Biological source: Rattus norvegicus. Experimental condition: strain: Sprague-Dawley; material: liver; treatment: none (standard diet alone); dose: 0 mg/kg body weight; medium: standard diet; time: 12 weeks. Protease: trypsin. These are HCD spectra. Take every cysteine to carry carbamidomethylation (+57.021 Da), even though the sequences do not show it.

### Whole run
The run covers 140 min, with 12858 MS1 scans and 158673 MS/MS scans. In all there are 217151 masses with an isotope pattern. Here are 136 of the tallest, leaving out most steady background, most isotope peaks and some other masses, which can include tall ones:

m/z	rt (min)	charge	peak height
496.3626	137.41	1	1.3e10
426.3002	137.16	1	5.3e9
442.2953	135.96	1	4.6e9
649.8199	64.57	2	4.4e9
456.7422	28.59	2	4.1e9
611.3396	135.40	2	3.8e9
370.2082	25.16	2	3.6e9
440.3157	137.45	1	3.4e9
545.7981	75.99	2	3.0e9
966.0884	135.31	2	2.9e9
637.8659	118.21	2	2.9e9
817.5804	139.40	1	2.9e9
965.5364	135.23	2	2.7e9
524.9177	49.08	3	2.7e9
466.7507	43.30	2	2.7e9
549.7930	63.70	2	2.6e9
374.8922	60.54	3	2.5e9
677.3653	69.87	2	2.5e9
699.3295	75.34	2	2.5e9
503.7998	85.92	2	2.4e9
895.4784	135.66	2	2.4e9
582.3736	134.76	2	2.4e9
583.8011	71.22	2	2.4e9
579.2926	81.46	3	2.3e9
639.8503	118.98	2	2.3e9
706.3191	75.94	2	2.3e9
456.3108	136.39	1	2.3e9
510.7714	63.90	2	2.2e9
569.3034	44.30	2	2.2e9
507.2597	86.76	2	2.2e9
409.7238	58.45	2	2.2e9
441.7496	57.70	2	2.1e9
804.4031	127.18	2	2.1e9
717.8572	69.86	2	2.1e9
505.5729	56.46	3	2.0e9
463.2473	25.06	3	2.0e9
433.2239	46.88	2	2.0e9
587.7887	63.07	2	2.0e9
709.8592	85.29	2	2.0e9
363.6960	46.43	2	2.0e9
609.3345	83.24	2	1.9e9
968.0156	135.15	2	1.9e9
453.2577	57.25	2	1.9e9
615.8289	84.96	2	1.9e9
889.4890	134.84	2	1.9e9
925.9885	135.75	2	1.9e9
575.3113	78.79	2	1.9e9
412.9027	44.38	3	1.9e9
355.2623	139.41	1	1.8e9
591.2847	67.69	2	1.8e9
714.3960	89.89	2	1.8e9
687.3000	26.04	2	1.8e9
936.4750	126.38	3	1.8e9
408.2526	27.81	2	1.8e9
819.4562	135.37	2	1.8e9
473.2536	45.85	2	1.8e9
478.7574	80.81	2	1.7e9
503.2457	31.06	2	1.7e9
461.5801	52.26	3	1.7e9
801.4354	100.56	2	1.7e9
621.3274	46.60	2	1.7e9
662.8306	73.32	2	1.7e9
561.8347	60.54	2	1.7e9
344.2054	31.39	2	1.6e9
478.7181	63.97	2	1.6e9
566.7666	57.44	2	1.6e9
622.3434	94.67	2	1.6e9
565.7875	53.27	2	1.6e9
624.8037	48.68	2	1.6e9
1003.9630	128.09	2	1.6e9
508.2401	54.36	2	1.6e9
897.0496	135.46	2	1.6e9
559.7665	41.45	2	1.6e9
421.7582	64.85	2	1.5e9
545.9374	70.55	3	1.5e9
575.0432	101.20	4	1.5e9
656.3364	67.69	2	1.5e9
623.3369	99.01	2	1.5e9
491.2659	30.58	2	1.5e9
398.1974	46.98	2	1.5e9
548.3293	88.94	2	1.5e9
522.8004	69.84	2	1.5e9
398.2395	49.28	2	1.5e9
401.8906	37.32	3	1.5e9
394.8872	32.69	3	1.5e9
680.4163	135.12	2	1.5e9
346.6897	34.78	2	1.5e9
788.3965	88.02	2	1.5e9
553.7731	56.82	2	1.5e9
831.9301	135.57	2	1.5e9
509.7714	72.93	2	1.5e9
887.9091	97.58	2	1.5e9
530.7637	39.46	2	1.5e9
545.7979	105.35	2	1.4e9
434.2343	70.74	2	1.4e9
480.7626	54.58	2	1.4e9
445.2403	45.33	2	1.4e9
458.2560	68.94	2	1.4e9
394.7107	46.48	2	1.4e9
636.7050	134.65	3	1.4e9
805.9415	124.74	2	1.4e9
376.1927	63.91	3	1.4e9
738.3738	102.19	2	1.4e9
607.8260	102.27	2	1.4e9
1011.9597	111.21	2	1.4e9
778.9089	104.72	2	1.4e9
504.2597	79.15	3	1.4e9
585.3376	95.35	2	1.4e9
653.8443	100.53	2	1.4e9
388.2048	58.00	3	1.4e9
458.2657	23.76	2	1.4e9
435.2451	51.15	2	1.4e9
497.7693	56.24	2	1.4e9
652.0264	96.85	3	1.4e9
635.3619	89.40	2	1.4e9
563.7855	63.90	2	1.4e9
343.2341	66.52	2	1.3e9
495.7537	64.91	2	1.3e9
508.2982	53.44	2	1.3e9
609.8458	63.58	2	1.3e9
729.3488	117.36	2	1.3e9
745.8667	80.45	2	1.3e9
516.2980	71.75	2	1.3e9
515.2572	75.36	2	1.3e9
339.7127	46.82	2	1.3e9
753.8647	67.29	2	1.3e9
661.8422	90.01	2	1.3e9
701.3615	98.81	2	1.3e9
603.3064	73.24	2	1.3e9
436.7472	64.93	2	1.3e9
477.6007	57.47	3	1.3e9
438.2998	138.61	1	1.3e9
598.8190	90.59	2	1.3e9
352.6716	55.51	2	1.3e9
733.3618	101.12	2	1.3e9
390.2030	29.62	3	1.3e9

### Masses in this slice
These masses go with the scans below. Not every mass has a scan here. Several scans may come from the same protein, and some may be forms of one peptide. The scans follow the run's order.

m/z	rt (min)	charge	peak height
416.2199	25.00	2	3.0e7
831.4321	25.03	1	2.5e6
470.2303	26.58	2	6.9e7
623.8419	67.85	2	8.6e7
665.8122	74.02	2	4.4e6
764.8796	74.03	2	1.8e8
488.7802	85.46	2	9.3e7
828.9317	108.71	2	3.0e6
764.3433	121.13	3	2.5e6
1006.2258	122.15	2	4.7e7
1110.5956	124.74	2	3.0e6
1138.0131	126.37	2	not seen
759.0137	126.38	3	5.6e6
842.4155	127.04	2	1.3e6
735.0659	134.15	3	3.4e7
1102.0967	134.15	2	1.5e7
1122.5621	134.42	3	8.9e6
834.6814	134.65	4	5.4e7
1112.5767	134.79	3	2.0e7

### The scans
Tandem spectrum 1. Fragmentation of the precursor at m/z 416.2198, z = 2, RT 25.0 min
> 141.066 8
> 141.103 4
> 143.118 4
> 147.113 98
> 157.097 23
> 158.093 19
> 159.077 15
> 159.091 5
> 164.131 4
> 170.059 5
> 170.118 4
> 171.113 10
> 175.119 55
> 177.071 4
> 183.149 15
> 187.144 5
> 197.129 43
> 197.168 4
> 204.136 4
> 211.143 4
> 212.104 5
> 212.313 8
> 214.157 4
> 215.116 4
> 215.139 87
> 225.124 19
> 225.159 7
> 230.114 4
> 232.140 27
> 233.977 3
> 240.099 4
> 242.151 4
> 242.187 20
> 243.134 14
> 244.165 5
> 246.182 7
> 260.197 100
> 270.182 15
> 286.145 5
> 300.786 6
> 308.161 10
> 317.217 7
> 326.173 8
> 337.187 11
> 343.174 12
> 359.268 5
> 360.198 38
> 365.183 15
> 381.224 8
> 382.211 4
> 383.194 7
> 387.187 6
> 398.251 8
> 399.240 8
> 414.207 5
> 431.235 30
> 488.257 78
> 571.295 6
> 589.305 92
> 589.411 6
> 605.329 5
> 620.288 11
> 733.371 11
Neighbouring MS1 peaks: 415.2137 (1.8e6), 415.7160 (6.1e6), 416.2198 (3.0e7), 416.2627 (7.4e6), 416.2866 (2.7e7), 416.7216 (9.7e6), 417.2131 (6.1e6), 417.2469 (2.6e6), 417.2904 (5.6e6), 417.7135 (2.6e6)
Proposed sequence: ELTGAQGR (secure)
Protein: Enoyl-CoA hydratase domain-containing protein 3, mitochondrial (Echdc3, Q3MIE0)
Interpreted peaks: int(TG-H2O) = 141.066, y(1)-NH3 = 158.093, int(TG) = 159.077, y(1) = 175.119, int(TGA-H2O) = 212.104, y(2)-NH3 = 215.116, a(2) = 215.139, b(2)-H2O = 225.124, int(TGA) = 230.114, y(2) = 232.140, b(2) = 243.134, b(3)-H2O = 326.173, y(3)-NH3 = 343.174, y(3) = 360.198, b(4)-H2O = 383.194, y(4)-NH3 = 414.207, y(4) = 431.235, y(5) = 488.257, y(6)-H2O = 571.295, y(6) = 589.305

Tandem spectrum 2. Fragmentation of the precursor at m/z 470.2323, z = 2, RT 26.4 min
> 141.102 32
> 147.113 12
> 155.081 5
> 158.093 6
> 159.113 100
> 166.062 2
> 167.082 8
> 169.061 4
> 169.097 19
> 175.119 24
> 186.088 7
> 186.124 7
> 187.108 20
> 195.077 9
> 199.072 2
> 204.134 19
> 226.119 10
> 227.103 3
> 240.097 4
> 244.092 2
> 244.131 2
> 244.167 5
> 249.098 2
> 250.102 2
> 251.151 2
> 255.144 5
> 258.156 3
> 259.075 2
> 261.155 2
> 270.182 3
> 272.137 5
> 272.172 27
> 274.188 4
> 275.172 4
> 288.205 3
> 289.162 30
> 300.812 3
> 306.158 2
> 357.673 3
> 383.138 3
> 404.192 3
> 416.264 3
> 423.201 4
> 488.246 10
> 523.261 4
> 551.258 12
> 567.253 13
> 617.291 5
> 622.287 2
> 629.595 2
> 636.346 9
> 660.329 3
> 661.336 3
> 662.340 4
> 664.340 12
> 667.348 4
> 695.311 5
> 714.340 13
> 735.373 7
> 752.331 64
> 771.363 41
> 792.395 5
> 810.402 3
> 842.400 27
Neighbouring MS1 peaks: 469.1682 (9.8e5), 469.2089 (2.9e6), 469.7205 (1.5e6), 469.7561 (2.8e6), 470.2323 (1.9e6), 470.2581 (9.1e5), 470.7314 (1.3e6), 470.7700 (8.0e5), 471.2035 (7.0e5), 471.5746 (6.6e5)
Proposed sequence: PAGPESEPR (secure)
Protein: Enoyl-CoA hydratase domain-containing protein 3, mitochondrial (Echdc3, Q3MIE0)
Interpreted peaks: a(2) = 141.102, y(1)-NH3 = 158.093, b(2) = 169.097, y(1) = 175.119, b(3) = 226.119, y(2)-NH3 = 255.144, y(2) = 272.172, y(6)^2+ = 357.673, y(4) = 488.246, y(5) = 617.291, y(6) = 714.340, y(7) = 771.363, y(8) = 842.400

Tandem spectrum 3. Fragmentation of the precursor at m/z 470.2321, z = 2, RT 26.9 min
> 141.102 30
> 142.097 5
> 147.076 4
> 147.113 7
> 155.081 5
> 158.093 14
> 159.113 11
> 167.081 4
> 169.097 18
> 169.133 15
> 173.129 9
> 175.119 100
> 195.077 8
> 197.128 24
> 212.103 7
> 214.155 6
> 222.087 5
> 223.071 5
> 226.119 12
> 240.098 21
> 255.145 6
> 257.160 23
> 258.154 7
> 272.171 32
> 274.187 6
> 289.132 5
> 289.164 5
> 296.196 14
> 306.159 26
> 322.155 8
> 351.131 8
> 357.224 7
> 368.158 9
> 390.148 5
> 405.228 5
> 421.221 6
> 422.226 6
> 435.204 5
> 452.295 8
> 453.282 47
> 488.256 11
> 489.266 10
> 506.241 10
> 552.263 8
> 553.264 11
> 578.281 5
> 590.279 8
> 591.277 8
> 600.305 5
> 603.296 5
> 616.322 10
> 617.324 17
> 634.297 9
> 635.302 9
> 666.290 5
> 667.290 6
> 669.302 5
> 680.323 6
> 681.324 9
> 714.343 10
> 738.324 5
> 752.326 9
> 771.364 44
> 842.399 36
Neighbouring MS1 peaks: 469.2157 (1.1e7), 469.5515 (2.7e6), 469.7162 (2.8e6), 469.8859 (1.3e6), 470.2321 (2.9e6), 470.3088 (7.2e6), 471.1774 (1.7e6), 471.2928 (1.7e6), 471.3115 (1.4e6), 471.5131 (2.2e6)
Same precursor as scan 2. Recurring here: scan 2's b(2), b(3), y(1), y(2), y(6), y(7) and y(8).
Proposed sequence: PAGPESEPR (secure)
Protein: Enoyl-CoA hydratase domain-containing protein 3, mitochondrial (Echdc3, Q3MIE0)
Interpreted peaks: a(2) = 141.102, y(1)-NH3 = 158.093, b(2) = 169.097, y(1) = 175.119, b(3) = 226.119, y(2)-NH3 = 255.145, y(2) = 272.171, y(6) = 714.343, y(7) = 771.364, y(8) = 842.399

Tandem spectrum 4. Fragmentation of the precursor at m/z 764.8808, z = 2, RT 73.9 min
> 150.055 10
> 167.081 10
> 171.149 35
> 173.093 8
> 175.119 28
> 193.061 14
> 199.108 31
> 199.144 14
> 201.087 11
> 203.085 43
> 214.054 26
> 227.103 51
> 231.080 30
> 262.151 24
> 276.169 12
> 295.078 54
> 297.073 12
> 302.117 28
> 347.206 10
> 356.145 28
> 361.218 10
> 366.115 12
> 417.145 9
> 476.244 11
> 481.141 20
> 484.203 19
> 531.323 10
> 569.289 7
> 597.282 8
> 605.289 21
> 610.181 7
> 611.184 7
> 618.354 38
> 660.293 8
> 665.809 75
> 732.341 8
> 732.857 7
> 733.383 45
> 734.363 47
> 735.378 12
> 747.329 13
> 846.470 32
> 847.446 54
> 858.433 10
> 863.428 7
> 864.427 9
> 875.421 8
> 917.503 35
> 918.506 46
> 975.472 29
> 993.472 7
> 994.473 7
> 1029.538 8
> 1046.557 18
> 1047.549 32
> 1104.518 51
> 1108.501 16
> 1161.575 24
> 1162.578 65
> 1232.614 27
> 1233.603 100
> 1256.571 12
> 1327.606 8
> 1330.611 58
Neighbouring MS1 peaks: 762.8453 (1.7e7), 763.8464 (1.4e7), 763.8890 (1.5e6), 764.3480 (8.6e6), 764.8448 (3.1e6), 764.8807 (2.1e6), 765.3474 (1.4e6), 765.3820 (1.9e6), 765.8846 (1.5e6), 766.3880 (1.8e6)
Proposed sequence: VVPEEQLEEEATR (secure)
Protein: Enoyl-CoA hydratase domain-containing protein 3, mitochondrial (Echdc3, Q3MIE0)
Interpreted peaks: a(2) = 171.149, y(1) = 175.119, b(2) = 199.144, y(2) = 276.169, y(3) = 347.206, int(PEE) = 356.145, y(4) = 476.244, int(PEEQ) = 484.203, y(5) = 605.289, y(11)^2+ = 665.809, y(8) = 975.472, y(9) = 1104.518, y(11) = 1330.611
Likely also present: M[+15.9949]M[+15.9949]ADEALDSGLVSR [z=2] - y(2) = 262.151, b(2) = 295.078, y(3) = 361.218, b(3) = 366.115, b(4) = 481.141, y(5) = 531.323, b(5) = 610.181, y(6) = 618.354, y(7) = 733.383, y(8) = 846.470, y(9) = 917.503, y(11) = 1161.575, y(12) = 1232.614

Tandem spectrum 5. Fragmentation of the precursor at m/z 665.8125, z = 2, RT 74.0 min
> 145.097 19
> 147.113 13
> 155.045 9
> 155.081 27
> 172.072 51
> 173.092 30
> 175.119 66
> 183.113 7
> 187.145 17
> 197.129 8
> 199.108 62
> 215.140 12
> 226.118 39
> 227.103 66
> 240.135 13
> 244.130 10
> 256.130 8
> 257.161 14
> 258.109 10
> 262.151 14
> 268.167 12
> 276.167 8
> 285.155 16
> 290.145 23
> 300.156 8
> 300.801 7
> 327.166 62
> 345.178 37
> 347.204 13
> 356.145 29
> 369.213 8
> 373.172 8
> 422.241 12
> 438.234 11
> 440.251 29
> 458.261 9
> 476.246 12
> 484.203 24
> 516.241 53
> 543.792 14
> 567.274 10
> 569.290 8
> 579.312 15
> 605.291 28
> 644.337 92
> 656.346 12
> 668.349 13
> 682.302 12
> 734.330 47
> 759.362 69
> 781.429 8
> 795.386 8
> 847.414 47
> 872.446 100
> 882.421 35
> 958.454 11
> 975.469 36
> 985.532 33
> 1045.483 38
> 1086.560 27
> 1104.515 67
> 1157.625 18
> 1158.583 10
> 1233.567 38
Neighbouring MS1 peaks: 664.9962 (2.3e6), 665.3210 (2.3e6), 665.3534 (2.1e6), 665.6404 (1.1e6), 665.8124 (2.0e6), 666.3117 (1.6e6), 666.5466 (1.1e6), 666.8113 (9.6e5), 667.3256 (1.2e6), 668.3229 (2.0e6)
Compared with scan 4, the neutral mass is about 198.14 Da lighter. The two peak together, so the shorter may have broken off the longer in the ion source. The peaks in common include that scan's y(1), y(2), y(3), y(4), y(5), y(8) and y(9).
Proposed sequence: PEEQLEEEATR (secure)
Protein: Enoyl-CoA hydratase domain-containing protein 3, mitochondrial (Echdc3, Q3MIE0)
Interpreted peaks: y(1) = 175.119, a(2) = 199.108, b(2) = 227.103, y(2) = 276.167, y(3) = 347.204, b(3) = 356.145, y(4) = 476.246, b(4) = 484.203, y(5) = 605.291, y(6) = 734.330, y(7) = 847.414, y(8)-NH3 = 958.454, y(8) = 975.469, y(9) = 1104.515, y(10) = 1233.567

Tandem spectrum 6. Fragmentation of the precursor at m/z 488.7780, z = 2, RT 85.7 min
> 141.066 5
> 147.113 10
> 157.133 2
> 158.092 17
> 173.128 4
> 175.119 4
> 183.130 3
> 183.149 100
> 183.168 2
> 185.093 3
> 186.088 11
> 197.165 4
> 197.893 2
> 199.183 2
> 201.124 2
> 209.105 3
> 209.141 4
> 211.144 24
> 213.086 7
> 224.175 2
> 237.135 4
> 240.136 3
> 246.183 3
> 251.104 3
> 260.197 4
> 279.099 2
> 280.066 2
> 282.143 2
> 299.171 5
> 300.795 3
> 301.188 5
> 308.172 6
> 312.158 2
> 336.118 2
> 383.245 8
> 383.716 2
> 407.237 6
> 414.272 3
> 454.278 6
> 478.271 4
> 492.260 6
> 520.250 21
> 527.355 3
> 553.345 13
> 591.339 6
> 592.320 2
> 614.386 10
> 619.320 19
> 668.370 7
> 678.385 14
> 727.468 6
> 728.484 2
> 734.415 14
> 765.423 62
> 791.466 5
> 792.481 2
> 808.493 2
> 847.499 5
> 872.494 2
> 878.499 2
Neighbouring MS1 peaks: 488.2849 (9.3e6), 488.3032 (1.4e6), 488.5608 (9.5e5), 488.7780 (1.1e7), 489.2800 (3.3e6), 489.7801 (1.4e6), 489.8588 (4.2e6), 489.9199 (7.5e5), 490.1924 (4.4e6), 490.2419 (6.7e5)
Proposed sequence: NALSLAM[+15.9949]LK (secure)
Protein: Enoyl-CoA hydratase domain-containing protein 3, mitochondrial (Echdc3, Q3MIE0)
Interpreted peaks: y(1) = 147.113, a(2) = 158.092, b(2) = 186.088, y(2) = 260.197, b(3)-NH3 = 282.143, b(3) = 299.171, y(3) = 407.237, y(4)-CH4SO = 414.272, y(4) = 478.271, y(5)-CH4SO = 527.355, y(6)-CH4SO = 614.386, y(6) = 678.385, y(7)-CH4SO = 727.468, y(7) = 791.466

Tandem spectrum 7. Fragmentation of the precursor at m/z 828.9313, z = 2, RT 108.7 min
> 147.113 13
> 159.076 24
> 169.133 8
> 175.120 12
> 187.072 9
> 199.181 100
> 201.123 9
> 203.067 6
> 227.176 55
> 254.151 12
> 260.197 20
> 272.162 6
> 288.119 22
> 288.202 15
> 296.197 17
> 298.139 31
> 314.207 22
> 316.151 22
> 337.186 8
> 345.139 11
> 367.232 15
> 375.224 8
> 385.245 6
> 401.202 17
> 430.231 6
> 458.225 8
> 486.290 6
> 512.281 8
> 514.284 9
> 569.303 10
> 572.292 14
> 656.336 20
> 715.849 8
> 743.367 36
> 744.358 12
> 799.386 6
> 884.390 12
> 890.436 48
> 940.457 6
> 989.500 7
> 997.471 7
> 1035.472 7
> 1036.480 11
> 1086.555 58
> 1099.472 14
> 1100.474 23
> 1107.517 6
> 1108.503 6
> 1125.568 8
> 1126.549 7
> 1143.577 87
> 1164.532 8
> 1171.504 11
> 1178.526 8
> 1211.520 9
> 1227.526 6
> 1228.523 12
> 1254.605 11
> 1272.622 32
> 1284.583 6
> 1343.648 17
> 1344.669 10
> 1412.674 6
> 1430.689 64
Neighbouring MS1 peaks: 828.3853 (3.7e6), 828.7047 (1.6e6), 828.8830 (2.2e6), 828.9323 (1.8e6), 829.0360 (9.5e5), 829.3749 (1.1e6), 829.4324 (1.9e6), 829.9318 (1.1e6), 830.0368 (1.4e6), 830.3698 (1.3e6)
Proposed sequence: IISAEGPVFSSGHDLK (secure)
Protein: Enoyl-CoA hydratase domain-containing protein 3, mitochondrial (Echdc3, Q3MIE0)
Interpreted peaks: y(1) = 147.113, int(SA) = 159.076, int(EG) = 187.072, a(2) = 199.181, int(IS) = 201.123, b(2) = 227.176, int(GPV) = 254.151, y(2) = 260.197, int(ISA) = 272.162, int(SAE) = 288.119, b(3)-H2O = 296.197, b(3) = 314.207, int(SAEG) = 345.139, b(4)-H2O = 367.232, y(3) = 375.224, b(4) = 385.245, int(ISAE) = 401.202, a(5) = 486.290, y(4) = 512.281, b(5) = 514.284, y(5) = 569.303, y(11)^2+ = 572.292, y(6) = 656.336, y(14)^2+ = 715.849, y(7) = 743.367, y(8) = 890.436, y(9) = 989.500, y(10) = 1086.555, y(11)-H2O = 1125.568, y(11)-NH3 = 1126.549, y(11) = 1143.577, y(12)-H2O = 1254.605, y(12) = 1272.622, y(13) = 1343.648, y(14)-H2O = 1412.674, y(14) = 1430.689

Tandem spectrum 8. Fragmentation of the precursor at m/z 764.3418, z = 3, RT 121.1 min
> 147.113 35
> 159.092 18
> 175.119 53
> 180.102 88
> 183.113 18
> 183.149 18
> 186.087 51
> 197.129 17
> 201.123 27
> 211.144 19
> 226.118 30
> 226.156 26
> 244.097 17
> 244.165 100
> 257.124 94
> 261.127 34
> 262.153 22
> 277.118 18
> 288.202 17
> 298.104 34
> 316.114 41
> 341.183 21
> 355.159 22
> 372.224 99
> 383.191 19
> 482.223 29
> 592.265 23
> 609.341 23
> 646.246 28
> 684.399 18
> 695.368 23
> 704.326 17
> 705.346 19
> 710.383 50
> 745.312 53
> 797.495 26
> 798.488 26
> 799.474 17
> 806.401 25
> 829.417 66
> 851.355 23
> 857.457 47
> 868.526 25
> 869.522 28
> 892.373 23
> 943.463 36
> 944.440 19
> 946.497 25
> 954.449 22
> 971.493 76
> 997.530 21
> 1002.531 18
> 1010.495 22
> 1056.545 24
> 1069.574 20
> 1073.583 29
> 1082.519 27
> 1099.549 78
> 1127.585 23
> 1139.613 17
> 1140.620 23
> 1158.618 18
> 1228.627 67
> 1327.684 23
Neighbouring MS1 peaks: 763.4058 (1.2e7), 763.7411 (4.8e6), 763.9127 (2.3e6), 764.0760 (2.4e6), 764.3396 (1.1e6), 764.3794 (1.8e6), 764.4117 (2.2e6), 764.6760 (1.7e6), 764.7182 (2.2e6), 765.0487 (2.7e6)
Proposed sequence: DYHTEVFQTCSEVM[+15.9949]M[+15.9949]LIR (probable)
Protein: Enoyl-CoA hydratase domain-containing protein 3, mitochondrial (Echdc3, Q3MIE0)
Interpreted peaks: y(1) = 175.119, y(2) = 288.202, b(5) = 646.246, b(6) = 745.312, b(7) = 892.373, y(8)-CH4SO = 946.497, y(8) = 1010.495
Likely also present: EADIQNFTSFISR [z=2] - y(2) = 262.153, b(3) = 316.114, y(6) = 710.383, y(8) = 971.493, y(9) = 1099.549

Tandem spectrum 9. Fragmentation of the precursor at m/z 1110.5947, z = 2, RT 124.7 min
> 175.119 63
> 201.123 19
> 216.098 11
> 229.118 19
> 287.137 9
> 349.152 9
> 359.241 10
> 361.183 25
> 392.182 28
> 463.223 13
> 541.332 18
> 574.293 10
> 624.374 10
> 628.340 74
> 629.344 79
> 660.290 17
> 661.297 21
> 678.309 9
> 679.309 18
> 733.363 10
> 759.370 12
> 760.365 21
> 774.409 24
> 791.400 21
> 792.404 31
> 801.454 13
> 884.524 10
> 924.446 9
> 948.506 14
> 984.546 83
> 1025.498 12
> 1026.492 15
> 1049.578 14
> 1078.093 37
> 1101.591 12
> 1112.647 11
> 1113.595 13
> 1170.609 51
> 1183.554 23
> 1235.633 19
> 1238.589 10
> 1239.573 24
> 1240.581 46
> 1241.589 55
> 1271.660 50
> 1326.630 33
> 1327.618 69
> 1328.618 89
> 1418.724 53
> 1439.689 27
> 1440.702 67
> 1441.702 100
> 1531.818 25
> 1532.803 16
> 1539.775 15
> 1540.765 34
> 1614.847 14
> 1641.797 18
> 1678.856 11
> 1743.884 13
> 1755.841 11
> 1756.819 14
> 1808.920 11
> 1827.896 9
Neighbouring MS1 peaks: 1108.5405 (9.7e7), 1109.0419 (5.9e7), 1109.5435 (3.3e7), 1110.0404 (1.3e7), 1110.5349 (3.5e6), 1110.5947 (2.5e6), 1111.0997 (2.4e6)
Proposed sequence: KVALEM[+15.9949]LFTGEPISAQEALR at M+1 (secure)
Protein: Enoyl-CoA hydratase domain-containing protein 3, mitochondrial (Echdc3, Q3MIE0)
Interpreted peaks: y(1) = 175.119, int(SAQ) = 287.137, y(3) = 359.241, b(5) = 541.332, b(6)-CH4SO = 624.374, y(7) = 774.409, b(7) = 801.454, b(8)-CH4SO = 884.524, y(9) = 984.546, b(9) = 1049.578, precursor-CH4SO^2+ = 1078.093, precursor-NH3^2+ = 1101.591, y(10) = 1113.595, y(11) = 1170.609, b(11) = 1235.633, y(12) = 1271.660, y(13) = 1418.724, y(14) = 1531.818, b(14) = 1532.803, y(15)-CH4SO = 1614.847, y(15) = 1678.856, y(16)-CH4SO = 1743.884

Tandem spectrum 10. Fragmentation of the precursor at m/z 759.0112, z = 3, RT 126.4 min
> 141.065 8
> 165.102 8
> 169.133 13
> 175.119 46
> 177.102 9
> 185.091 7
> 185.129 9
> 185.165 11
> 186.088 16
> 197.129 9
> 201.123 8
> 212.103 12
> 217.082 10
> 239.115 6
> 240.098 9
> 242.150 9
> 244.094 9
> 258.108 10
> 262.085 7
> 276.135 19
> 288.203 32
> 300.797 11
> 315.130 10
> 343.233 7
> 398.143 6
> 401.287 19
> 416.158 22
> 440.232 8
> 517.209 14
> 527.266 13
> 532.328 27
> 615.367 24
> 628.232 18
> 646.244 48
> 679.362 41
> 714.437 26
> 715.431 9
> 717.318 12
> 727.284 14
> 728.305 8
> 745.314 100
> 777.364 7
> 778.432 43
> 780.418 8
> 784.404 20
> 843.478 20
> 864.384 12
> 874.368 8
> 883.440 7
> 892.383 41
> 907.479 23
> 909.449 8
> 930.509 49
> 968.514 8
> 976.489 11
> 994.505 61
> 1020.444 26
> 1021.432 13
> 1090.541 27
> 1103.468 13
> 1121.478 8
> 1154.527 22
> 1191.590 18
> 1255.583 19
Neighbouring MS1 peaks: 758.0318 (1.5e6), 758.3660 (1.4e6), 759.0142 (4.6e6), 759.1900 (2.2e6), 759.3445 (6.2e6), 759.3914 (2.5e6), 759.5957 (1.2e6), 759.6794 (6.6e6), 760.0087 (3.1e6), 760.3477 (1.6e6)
Against scan 8, the neutral mass is about 15.99 Da lighter. The peaks in common include that scan's b(5), b(6), b(7), y(1) and y(2). Shifted by that mass: scan 8's y(8) to 994.505.
Proposed sequence: DYHTEVFQTCSEVM[+15.9949]MLIR (probable)
Protein: Enoyl-CoA hydratase domain-containing protein 3, mitochondrial (Echdc3, Q3MIE0)
Interpreted peaks: y(1) = 175.119, int(SE) = 217.082, int(HT) = 239.115, int(TC) = 262.085, int(FQ) = 276.135, y(2) = 288.203, b(3)-H2O = 398.143, y(3) = 401.287, b(3) = 416.158, b(4) = 517.209, y(4) = 532.328, y(5)-CH4SO = 615.367, b(5)-H2O = 628.232, b(5) = 646.244, y(5) = 679.362, y(6)-CH4SO = 714.437, a(6) = 717.318, b(6) = 745.314, y(6) = 778.432, y(7)-CH4SO = 843.478, a(7) = 864.384, b(7)-H2O = 874.368, b(7) = 892.383, y(7) = 907.479, y(8)-CH4SO = 930.509, y(8)-H2O = 976.489, y(8) = 994.505, b(8) = 1020.444, y(9)-CH4SO = 1090.541, y(9) = 1154.527, y(10)-CH4SO = 1191.590, y(10) = 1255.583

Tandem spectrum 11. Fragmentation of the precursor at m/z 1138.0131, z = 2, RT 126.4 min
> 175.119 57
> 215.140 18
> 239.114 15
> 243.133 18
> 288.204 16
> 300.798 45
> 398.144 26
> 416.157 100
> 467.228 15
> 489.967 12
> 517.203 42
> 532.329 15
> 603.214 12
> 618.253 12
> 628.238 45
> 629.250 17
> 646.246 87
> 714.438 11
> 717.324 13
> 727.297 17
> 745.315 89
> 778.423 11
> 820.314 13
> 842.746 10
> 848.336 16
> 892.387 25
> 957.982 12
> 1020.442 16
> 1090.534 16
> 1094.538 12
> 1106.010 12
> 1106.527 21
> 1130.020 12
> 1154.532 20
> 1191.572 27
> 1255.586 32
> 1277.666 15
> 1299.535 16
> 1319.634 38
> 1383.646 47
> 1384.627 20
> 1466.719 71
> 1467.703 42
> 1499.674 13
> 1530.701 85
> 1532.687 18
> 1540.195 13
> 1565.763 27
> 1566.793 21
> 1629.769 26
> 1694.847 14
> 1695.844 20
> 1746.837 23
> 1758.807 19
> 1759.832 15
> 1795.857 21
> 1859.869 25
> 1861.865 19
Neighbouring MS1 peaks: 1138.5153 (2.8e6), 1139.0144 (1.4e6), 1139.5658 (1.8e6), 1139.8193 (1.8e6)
Same neutral mass as scan 10, at another charge and at about the same time. Recurring here: scan 10's b(7), b(8), y(1), y(2), y(4), y(6), y(9) and y(10).
Proposed sequence: DYHTEVFQTCSEVM[+15.9949]MLIR (probable); DYHTEVFQTCSEVMM[+15.9949]LIR (outside chance)
Too few site-determining ions to place the modification firmly.
Protein: Enoyl-CoA hydratase domain-containing protein 3, mitochondrial (Echdc3, Q3MIE0)
Interpreted peaks for the leading candidate: y(1) = 175.119, int(HT) = 239.114, y(2) = 288.204, b(3)-H2O = 398.144, b(3) = 416.157, int(HTEV) = 467.228, b(4) = 517.203, y(4) = 532.329, a(5) = 618.253, b(5)-H2O = 628.238, b(5) = 646.246, a(6) = 717.324, b(6)-H2O = 727.297, b(6) = 745.315, y(6) = 778.423, b(7) = 892.387, b(8) = 1020.442, y(9)-CH4SO = 1090.534, precursor-CH4SO^2+ = 1106.010, y(9) = 1154.532, y(10) = 1255.586, y(11) = 1383.646, y(12)-CH4SO = 1466.719, y(12) = 1530.701, y(13) = 1629.769, y(14) = 1758.807, y(15) = 1859.869

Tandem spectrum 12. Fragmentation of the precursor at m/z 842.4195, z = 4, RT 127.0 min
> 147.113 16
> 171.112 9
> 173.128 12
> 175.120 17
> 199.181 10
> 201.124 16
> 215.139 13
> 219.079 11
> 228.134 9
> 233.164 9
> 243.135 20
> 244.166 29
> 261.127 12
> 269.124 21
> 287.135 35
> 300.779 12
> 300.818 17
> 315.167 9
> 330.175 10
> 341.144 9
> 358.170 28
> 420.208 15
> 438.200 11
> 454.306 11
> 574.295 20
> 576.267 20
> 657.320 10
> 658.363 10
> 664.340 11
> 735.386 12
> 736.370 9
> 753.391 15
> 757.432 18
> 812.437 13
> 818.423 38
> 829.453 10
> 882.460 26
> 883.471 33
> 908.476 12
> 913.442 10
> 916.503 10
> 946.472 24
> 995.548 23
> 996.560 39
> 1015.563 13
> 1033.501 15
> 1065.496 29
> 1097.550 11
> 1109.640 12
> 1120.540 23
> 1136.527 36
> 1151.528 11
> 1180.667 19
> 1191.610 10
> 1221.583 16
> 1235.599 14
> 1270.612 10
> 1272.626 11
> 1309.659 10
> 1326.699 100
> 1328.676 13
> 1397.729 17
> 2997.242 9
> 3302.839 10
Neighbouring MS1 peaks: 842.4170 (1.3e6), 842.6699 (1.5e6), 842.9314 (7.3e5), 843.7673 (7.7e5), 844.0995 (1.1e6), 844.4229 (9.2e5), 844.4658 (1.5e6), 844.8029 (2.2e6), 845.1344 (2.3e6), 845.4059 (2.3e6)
Proposed sequence: NHPVPIVAM[+15.9949]VN[+0.9840]GLATAAGCQLVASCDIAVASDK (favoured); NHPVPIVAM[+15.9949]VNGLATAAGCQLVASCDIAVASDK at M+1 (outside chance)
The extra dalton could be deamidation or an isotope peak.
Protein: Enoyl-CoA hydratase domain-containing protein 3, mitochondrial (Echdc3, Q3MIE0)
Interpreted peaks for the leading candidate: y(1) = 147.113, y(4) = 420.208, b(6) = 658.363, b(7) = 757.432, y(8) = 818.423, y(10) = 1065.496, y(11) = 1136.527, y(12) = 1235.599

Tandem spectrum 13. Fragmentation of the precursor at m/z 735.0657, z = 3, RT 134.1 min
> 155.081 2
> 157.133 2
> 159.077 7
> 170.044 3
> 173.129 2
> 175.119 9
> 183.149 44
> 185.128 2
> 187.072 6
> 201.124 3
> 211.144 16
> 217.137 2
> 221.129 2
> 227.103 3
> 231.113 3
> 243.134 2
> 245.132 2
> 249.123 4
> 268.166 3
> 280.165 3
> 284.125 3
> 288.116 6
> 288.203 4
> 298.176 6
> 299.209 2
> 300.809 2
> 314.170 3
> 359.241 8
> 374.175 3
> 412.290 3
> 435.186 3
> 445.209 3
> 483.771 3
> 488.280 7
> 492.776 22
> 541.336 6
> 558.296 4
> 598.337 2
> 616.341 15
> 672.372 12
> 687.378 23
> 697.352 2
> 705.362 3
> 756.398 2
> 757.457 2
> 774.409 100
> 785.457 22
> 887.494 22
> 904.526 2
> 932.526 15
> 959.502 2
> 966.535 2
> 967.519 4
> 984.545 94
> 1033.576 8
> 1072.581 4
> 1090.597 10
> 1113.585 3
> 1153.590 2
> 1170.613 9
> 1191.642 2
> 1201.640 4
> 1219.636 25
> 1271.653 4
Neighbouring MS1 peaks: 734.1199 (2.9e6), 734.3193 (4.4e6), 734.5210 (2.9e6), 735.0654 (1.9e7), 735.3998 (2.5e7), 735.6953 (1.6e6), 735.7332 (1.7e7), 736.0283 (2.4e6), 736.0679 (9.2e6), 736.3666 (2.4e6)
Proposed sequence: KVALEMLFTGEPISAQEALR (secure)
Protein: Enoyl-CoA hydratase domain-containing protein 3, mitochondrial (Echdc3, Q3MIE0)
Interpreted peaks: int(AL-CO) = 157.133, int(TG) = 159.077, int(IS-CO) = 173.129, y(1) = 175.119, int(AL) = 185.128, int(GE) = 187.072, int(IS) = 201.124, b(2)-NH3 = 211.144, int(ML-CO) = 217.137, int(FT-CO) = 221.129, int(EP) = 227.103, int(FT-H2O) = 231.113, int(LE) = 243.134, int(ML) = 245.132, int(FT) = 249.123, int(PIS-H2O) = 280.165, int(GEP) = 284.125, int(TGE) = 288.116, y(2) = 288.203, int(PIS) = 298.176, b(3) = 299.209, int(ALE) = 314.170, y(3) = 359.241, int(LEM) = 374.175, b(4) = 412.290, int(FTGE) = 435.186, int(ALEM) = 445.209, y(9)-H2O^2+ = 483.771, y(4) = 488.280, y(9)^2+ = 492.776, b(5) = 541.336, y(5)-H2O = 598.337, y(5) = 616.341, b(6) = 672.372, y(6) = 687.378, y(7)-H2O = 756.398, y(7) = 774.409, b(7) = 785.457, y(8) = 887.494, a(8) = 904.526, b(8) = 932.526, y(9)-H2O = 966.535, y(9)-NH3 = 967.519, y(9) = 984.545, b(9) = 1033.576, b(10)-H2O = 1072.581, b(10) = 1090.597, y(10) = 1113.585, y(11)-NH3 = 1153.590, y(11) = 1170.613, a(11) = 1191.642, b(11)-H2O = 1201.640, b(11) = 1219.636, y(12) = 1271.653

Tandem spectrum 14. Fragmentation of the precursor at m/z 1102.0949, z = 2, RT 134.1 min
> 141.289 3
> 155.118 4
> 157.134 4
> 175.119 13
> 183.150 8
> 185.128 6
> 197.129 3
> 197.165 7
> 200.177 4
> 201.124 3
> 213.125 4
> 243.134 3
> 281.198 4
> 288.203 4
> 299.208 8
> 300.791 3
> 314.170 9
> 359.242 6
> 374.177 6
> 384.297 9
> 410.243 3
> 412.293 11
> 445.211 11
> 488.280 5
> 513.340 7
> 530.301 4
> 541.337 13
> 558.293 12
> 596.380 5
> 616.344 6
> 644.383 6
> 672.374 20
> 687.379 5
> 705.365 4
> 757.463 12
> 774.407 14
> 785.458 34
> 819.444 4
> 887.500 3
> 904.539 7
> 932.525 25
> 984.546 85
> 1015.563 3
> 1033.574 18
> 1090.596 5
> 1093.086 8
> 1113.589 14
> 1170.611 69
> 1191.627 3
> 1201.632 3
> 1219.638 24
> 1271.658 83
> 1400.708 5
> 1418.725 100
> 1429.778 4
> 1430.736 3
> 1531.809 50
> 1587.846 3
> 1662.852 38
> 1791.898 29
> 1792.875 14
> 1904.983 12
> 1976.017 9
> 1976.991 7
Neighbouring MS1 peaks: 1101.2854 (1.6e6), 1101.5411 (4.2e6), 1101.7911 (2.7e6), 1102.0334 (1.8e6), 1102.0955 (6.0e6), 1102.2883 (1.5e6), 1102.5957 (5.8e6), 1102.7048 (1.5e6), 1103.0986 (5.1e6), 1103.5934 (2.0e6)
The same neutral mass as scan 13, in a different charge state and at about the same time. Recurring here: that scan's y(5), y(6), y(7), y(8), y(9), y(10), y(11) and y(12).
Proposed sequence: KVALEMLFTGEPISAQEALR (secure)
Protein: Enoyl-CoA hydratase domain-containing protein 3, mitochondrial (Echdc3, Q3MIE0)
Interpreted peaks: int(AL-CO) = 157.134, y(1) = 175.119, int(AL) = 185.128, a(2) = 200.177, int(IS) = 201.124, int(LE) = 243.134, b(3)-H2O = 281.198, y(2) = 288.203, b(3) = 299.208, int(ALE) = 314.170, y(3) = 359.242, int(LEM) = 374.177, a(4) = 384.297, b(4) = 412.293, int(ALEM) = 445.211, y(4) = 488.280, a(5) = 513.340, b(5) = 541.337, y(5) = 616.344, a(6) = 644.383, b(6) = 672.374, y(6) = 687.379, a(7) = 757.463, y(7) = 774.407, b(7) = 785.458, y(8) = 887.500, b(8) = 932.525, y(9) = 984.546, b(9)-H2O = 1015.563, b(9) = 1033.574, b(10) = 1090.596, precursor-H2O^2+ = 1093.086, y(10) = 1113.589, y(11) = 1170.611, b(11)-H2O = 1201.632, b(11) = 1219.638, y(12) = 1271.658, y(13)-H2O = 1400.708, y(13) = 1418.725, b(13) = 1429.778, y(14) = 1531.809, b(15) = 1587.846, y(15) = 1662.852, y(16) = 1791.898, y(17) = 1904.983, y(18) = 1976.017

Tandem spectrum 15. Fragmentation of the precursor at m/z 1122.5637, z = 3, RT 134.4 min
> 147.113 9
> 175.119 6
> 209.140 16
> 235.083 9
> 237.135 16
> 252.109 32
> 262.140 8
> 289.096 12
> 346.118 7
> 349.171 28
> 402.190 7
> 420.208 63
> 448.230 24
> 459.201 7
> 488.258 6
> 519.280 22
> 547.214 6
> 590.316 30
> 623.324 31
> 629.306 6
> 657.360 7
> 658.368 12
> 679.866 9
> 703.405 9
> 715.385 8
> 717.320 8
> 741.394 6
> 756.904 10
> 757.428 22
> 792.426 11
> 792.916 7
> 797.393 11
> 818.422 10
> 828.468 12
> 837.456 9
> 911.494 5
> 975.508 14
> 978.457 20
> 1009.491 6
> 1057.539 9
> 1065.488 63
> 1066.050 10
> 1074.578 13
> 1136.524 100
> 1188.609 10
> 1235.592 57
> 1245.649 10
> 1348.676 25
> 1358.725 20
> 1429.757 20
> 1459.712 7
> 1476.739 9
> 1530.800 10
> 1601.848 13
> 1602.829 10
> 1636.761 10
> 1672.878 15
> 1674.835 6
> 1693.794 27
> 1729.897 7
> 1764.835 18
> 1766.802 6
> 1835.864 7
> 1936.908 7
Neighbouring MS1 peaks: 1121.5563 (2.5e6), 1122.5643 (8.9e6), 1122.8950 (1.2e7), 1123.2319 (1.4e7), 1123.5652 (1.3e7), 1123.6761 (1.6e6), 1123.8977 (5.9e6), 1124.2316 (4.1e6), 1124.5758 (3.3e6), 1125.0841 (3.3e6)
Proposed sequence: NHPVPIVAM[+15.9949]VNGLATAAGCQLVASCDIAVASDK (secure)
Protein: Enoyl-CoA hydratase domain-containing protein 3, mitochondrial (Echdc3, Q3MIE0)
Interpreted peaks: y(1) = 147.113, b(2)-NH3 = 235.083, b(2) = 252.109, y(2) = 262.140, int(CQ) = 289.096, int(GCQ) = 346.118, y(3) = 349.171, y(4) = 420.208, b(4) = 448.230, int(GCQL) = 459.201, b(9)^2+ = 488.258, y(5) = 519.280, y(6) = 590.316, b(12)^2+ = 623.324, b(6) = 658.368, b(13)^2+ = 679.866, y(7) = 703.405, b(14)^2+ = 715.385, b(15)-H2O^2+ = 756.904, b(7) = 757.428, b(16)-H2O^2+ = 792.426, b(16)-NH3^2+ = 792.916, y(8) = 818.422, b(8) = 828.468, b(9) = 975.508, y(9) = 978.457, y(10) = 1065.488, b(21)^2+ = 1066.050, b(10) = 1074.578, y(11) = 1136.524, b(11) = 1188.609, y(12) = 1235.592, b(12) = 1245.649, y(13) = 1348.676, b(13) = 1358.725, b(14) = 1429.757, y(29)^2+ = 1459.712, y(14) = 1476.739, b(15) = 1530.800, b(16) = 1601.848, y(15) = 1636.761, b(17) = 1672.878, y(16) = 1693.794, b(18) = 1729.897, y(17) = 1764.835, y(18) = 1835.864, y(19) = 1936.908

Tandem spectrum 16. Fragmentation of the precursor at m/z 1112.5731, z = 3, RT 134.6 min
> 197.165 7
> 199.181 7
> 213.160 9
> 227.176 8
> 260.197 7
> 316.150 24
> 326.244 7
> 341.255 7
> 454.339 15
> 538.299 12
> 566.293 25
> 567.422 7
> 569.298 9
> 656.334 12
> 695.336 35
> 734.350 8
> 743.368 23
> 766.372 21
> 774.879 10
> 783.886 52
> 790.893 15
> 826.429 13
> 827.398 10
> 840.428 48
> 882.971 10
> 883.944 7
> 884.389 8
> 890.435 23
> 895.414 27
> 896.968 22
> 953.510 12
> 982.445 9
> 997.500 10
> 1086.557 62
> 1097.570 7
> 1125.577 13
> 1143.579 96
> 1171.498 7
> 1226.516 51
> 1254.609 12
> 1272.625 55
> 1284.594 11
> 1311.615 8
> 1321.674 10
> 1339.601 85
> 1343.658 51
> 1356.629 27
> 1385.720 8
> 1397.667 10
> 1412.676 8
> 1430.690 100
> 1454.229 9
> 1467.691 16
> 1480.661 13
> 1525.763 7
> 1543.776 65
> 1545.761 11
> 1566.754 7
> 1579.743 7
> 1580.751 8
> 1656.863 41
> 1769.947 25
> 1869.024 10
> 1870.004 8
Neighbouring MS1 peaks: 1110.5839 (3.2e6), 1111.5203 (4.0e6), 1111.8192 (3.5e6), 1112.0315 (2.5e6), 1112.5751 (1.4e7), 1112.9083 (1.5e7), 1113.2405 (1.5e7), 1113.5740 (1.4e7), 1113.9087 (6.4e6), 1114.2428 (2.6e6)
Compared with scan 7, this peptide measures about 1678.85 Da heavier. The peaks in common include scan 7's y(6), y(7), y(8), y(10), y(11), y(12), y(13) and y(14).
Proposed sequence: SDILHEAESEDLKVIIISAEGPVFSSGHDLK (secure)
Protein: Enoyl-CoA hydratase domain-containing protein 3, mitochondrial (Echdc3, Q3MIE0)
Interpreted peaks: int(IL-CO) = 199.181, int(VI) = 213.160, int(IL) = 227.176, y(2) = 260.197, b(3) = 316.150, int(VII) = 326.244, int(LKV) = 341.255, int(LKVI) = 454.339, a(5) = 538.299, b(5) = 566.293, y(5) = 569.298, y(6) = 656.334, b(6) = 695.336, b(13)^2+ = 734.350, y(7) = 743.368, b(7) = 766.372, b(14)-H2O^2+ = 774.879, b(14)^2+ = 783.886, b(15)^2+ = 840.428, y(8) = 890.435, b(8) = 895.414, b(16)^2+ = 896.968, b(17)^2+ = 953.510, b(9) = 982.445, y(10) = 1086.557, b(21)^2+ = 1125.577, y(11) = 1143.579, b(11) = 1226.516, y(12)-H2O = 1254.609, y(12) = 1272.625, b(12) = 1339.601, y(13) = 1343.658, y(26)^2+ = 1385.720, y(14)-H2O = 1412.676, y(14) = 1430.690, y(27)^2+ = 1454.229, b(13) = 1467.691, y(15)-H2O = 1525.763, y(15) = 1543.776, b(14) = 1566.754, y(16) = 1656.863, y(17) = 1769.947, y(18) = 1869.024

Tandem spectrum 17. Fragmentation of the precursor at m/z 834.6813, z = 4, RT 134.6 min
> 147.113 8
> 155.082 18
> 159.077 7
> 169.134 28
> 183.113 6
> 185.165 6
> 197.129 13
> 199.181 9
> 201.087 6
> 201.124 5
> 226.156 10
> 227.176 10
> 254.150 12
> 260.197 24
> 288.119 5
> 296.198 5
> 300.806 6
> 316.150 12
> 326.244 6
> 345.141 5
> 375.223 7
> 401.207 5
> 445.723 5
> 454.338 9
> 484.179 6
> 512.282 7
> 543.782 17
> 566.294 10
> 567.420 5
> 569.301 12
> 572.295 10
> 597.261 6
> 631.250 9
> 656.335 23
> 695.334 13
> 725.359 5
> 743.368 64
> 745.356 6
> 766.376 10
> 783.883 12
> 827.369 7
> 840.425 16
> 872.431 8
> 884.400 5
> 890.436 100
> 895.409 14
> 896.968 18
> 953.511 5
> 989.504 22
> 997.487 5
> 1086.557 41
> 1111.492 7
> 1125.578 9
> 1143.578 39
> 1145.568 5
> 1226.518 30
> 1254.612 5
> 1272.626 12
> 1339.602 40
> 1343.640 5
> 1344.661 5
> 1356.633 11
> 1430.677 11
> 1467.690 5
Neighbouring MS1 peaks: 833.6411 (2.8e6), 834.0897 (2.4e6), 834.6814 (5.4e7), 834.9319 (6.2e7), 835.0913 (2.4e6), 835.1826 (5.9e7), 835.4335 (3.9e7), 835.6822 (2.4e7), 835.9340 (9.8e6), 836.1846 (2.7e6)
Same neutral mass as scan 16, in a different charge state and at about the same time. Recurring here: that scan's y(5), y(6), y(7), y(8), y(10), y(11), y(12) and y(14).
Proposed sequence: SDILHEAESEDLKVIIISAEGPVFSSGHDLK (secure)
Protein: Enoyl-CoA hydratase domain-containing protein 3, mitochondrial (Echdc3, Q3MIE0)
Interpreted peaks: y(1) = 147.113, int(GP) = 155.082, int(SA) = 159.077, int(PV-CO) = 169.134, int(IS-H2O) = 183.113, int(PV) = 197.129, int(IL-CO) = 199.181, int(EA) = 201.087, int(IS) = 201.124, int(IL) = 227.176, int(GPV) = 254.150, y(2) = 260.197, int(AES) = 288.119, b(3) = 316.150, int(VII) = 326.244, int(SAEG) = 345.141, y(3) = 375.223, y(8)^2+ = 445.723, int(LKVI) = 454.338, y(4) = 512.282, y(10)^2+ = 543.782, b(5) = 566.294, y(5) = 569.301, y(11)^2+ = 572.295, y(6) = 656.335, b(6) = 695.334, y(7)-H2O = 725.359, y(7) = 743.368, b(7) = 766.376, b(14)^2+ = 783.883, b(15)^2+ = 840.425, y(8)-H2O = 872.431, y(8) = 890.436, b(8) = 895.409, b(16)^2+ = 896.968, b(17)^2+ = 953.511, y(9) = 989.504, y(10) = 1086.557, b(10) = 1111.492, b(21)^2+ = 1125.578, y(11) = 1143.578, b(11) = 1226.518, y(12)-H2O = 1254.612, y(12) = 1272.626, b(12) = 1339.602, y(14) = 1430.677, b(13) = 1467.690

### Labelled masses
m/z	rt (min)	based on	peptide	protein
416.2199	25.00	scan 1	ELTGAQGR	Echdc3
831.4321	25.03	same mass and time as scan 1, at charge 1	ELTGAQGR	Echdc3
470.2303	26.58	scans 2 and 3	PAGPESEPR	Echdc3
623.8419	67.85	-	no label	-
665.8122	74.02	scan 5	PEEQLEEEATR	Echdc3
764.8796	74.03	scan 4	VVPEEQLEEEATR	Echdc3
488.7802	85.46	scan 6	NALSLAM[+15.9949]LK	Echdc3
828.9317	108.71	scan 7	IISAEGPVFSSGHDLK	Echdc3
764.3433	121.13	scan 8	DYHTEVFQTCSEVM[+15.9949]M[+15.9949]LIR	Echdc3
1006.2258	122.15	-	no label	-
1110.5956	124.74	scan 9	KVALEM[+15.9949]LFTGEPISAQEALR at M+1	Echdc3
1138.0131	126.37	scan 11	DYHTEVFQTCSEVM[+15.9949]MLIR (site uncertain)	Echdc3
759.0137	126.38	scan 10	DYHTEVFQTCSEVM[+15.9949]MLIR	Echdc3
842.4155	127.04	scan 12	NHPVPIVAM[+15.9949]VN[+0.9840]GLATAAGCQLVASCDIAVASDK (uncertain)	Echdc3
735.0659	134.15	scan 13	KVALEMLFTGEPISAQEALR	Echdc3
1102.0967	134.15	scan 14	KVALEMLFTGEPISAQEALR	Echdc3
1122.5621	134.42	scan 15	NHPVPIVAM[+15.9949]VNGLATAAGCQLVASCDIAVASDK	Echdc3
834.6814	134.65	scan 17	SDILHEAESEDLKVIIISAEGPVFSSGHDLK	Echdc3
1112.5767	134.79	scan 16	SDILHEAESEDLKVIIISAEGPVFSSGHDLK	Echdc3

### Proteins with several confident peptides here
- Scans 1, 2, 3, 4, 5, 6, 7, 8, 9, 10, 11, 12, 13, 14, 15, 16 and 17: 10 peptides of Enoyl-CoA hydratase domain-containing protein 3, mitochondrial (Echdc3, Q3MIE0). These scans cover residues 38-46, 68-76, 80-169, 197-216 and 223-235 of its 300 residues.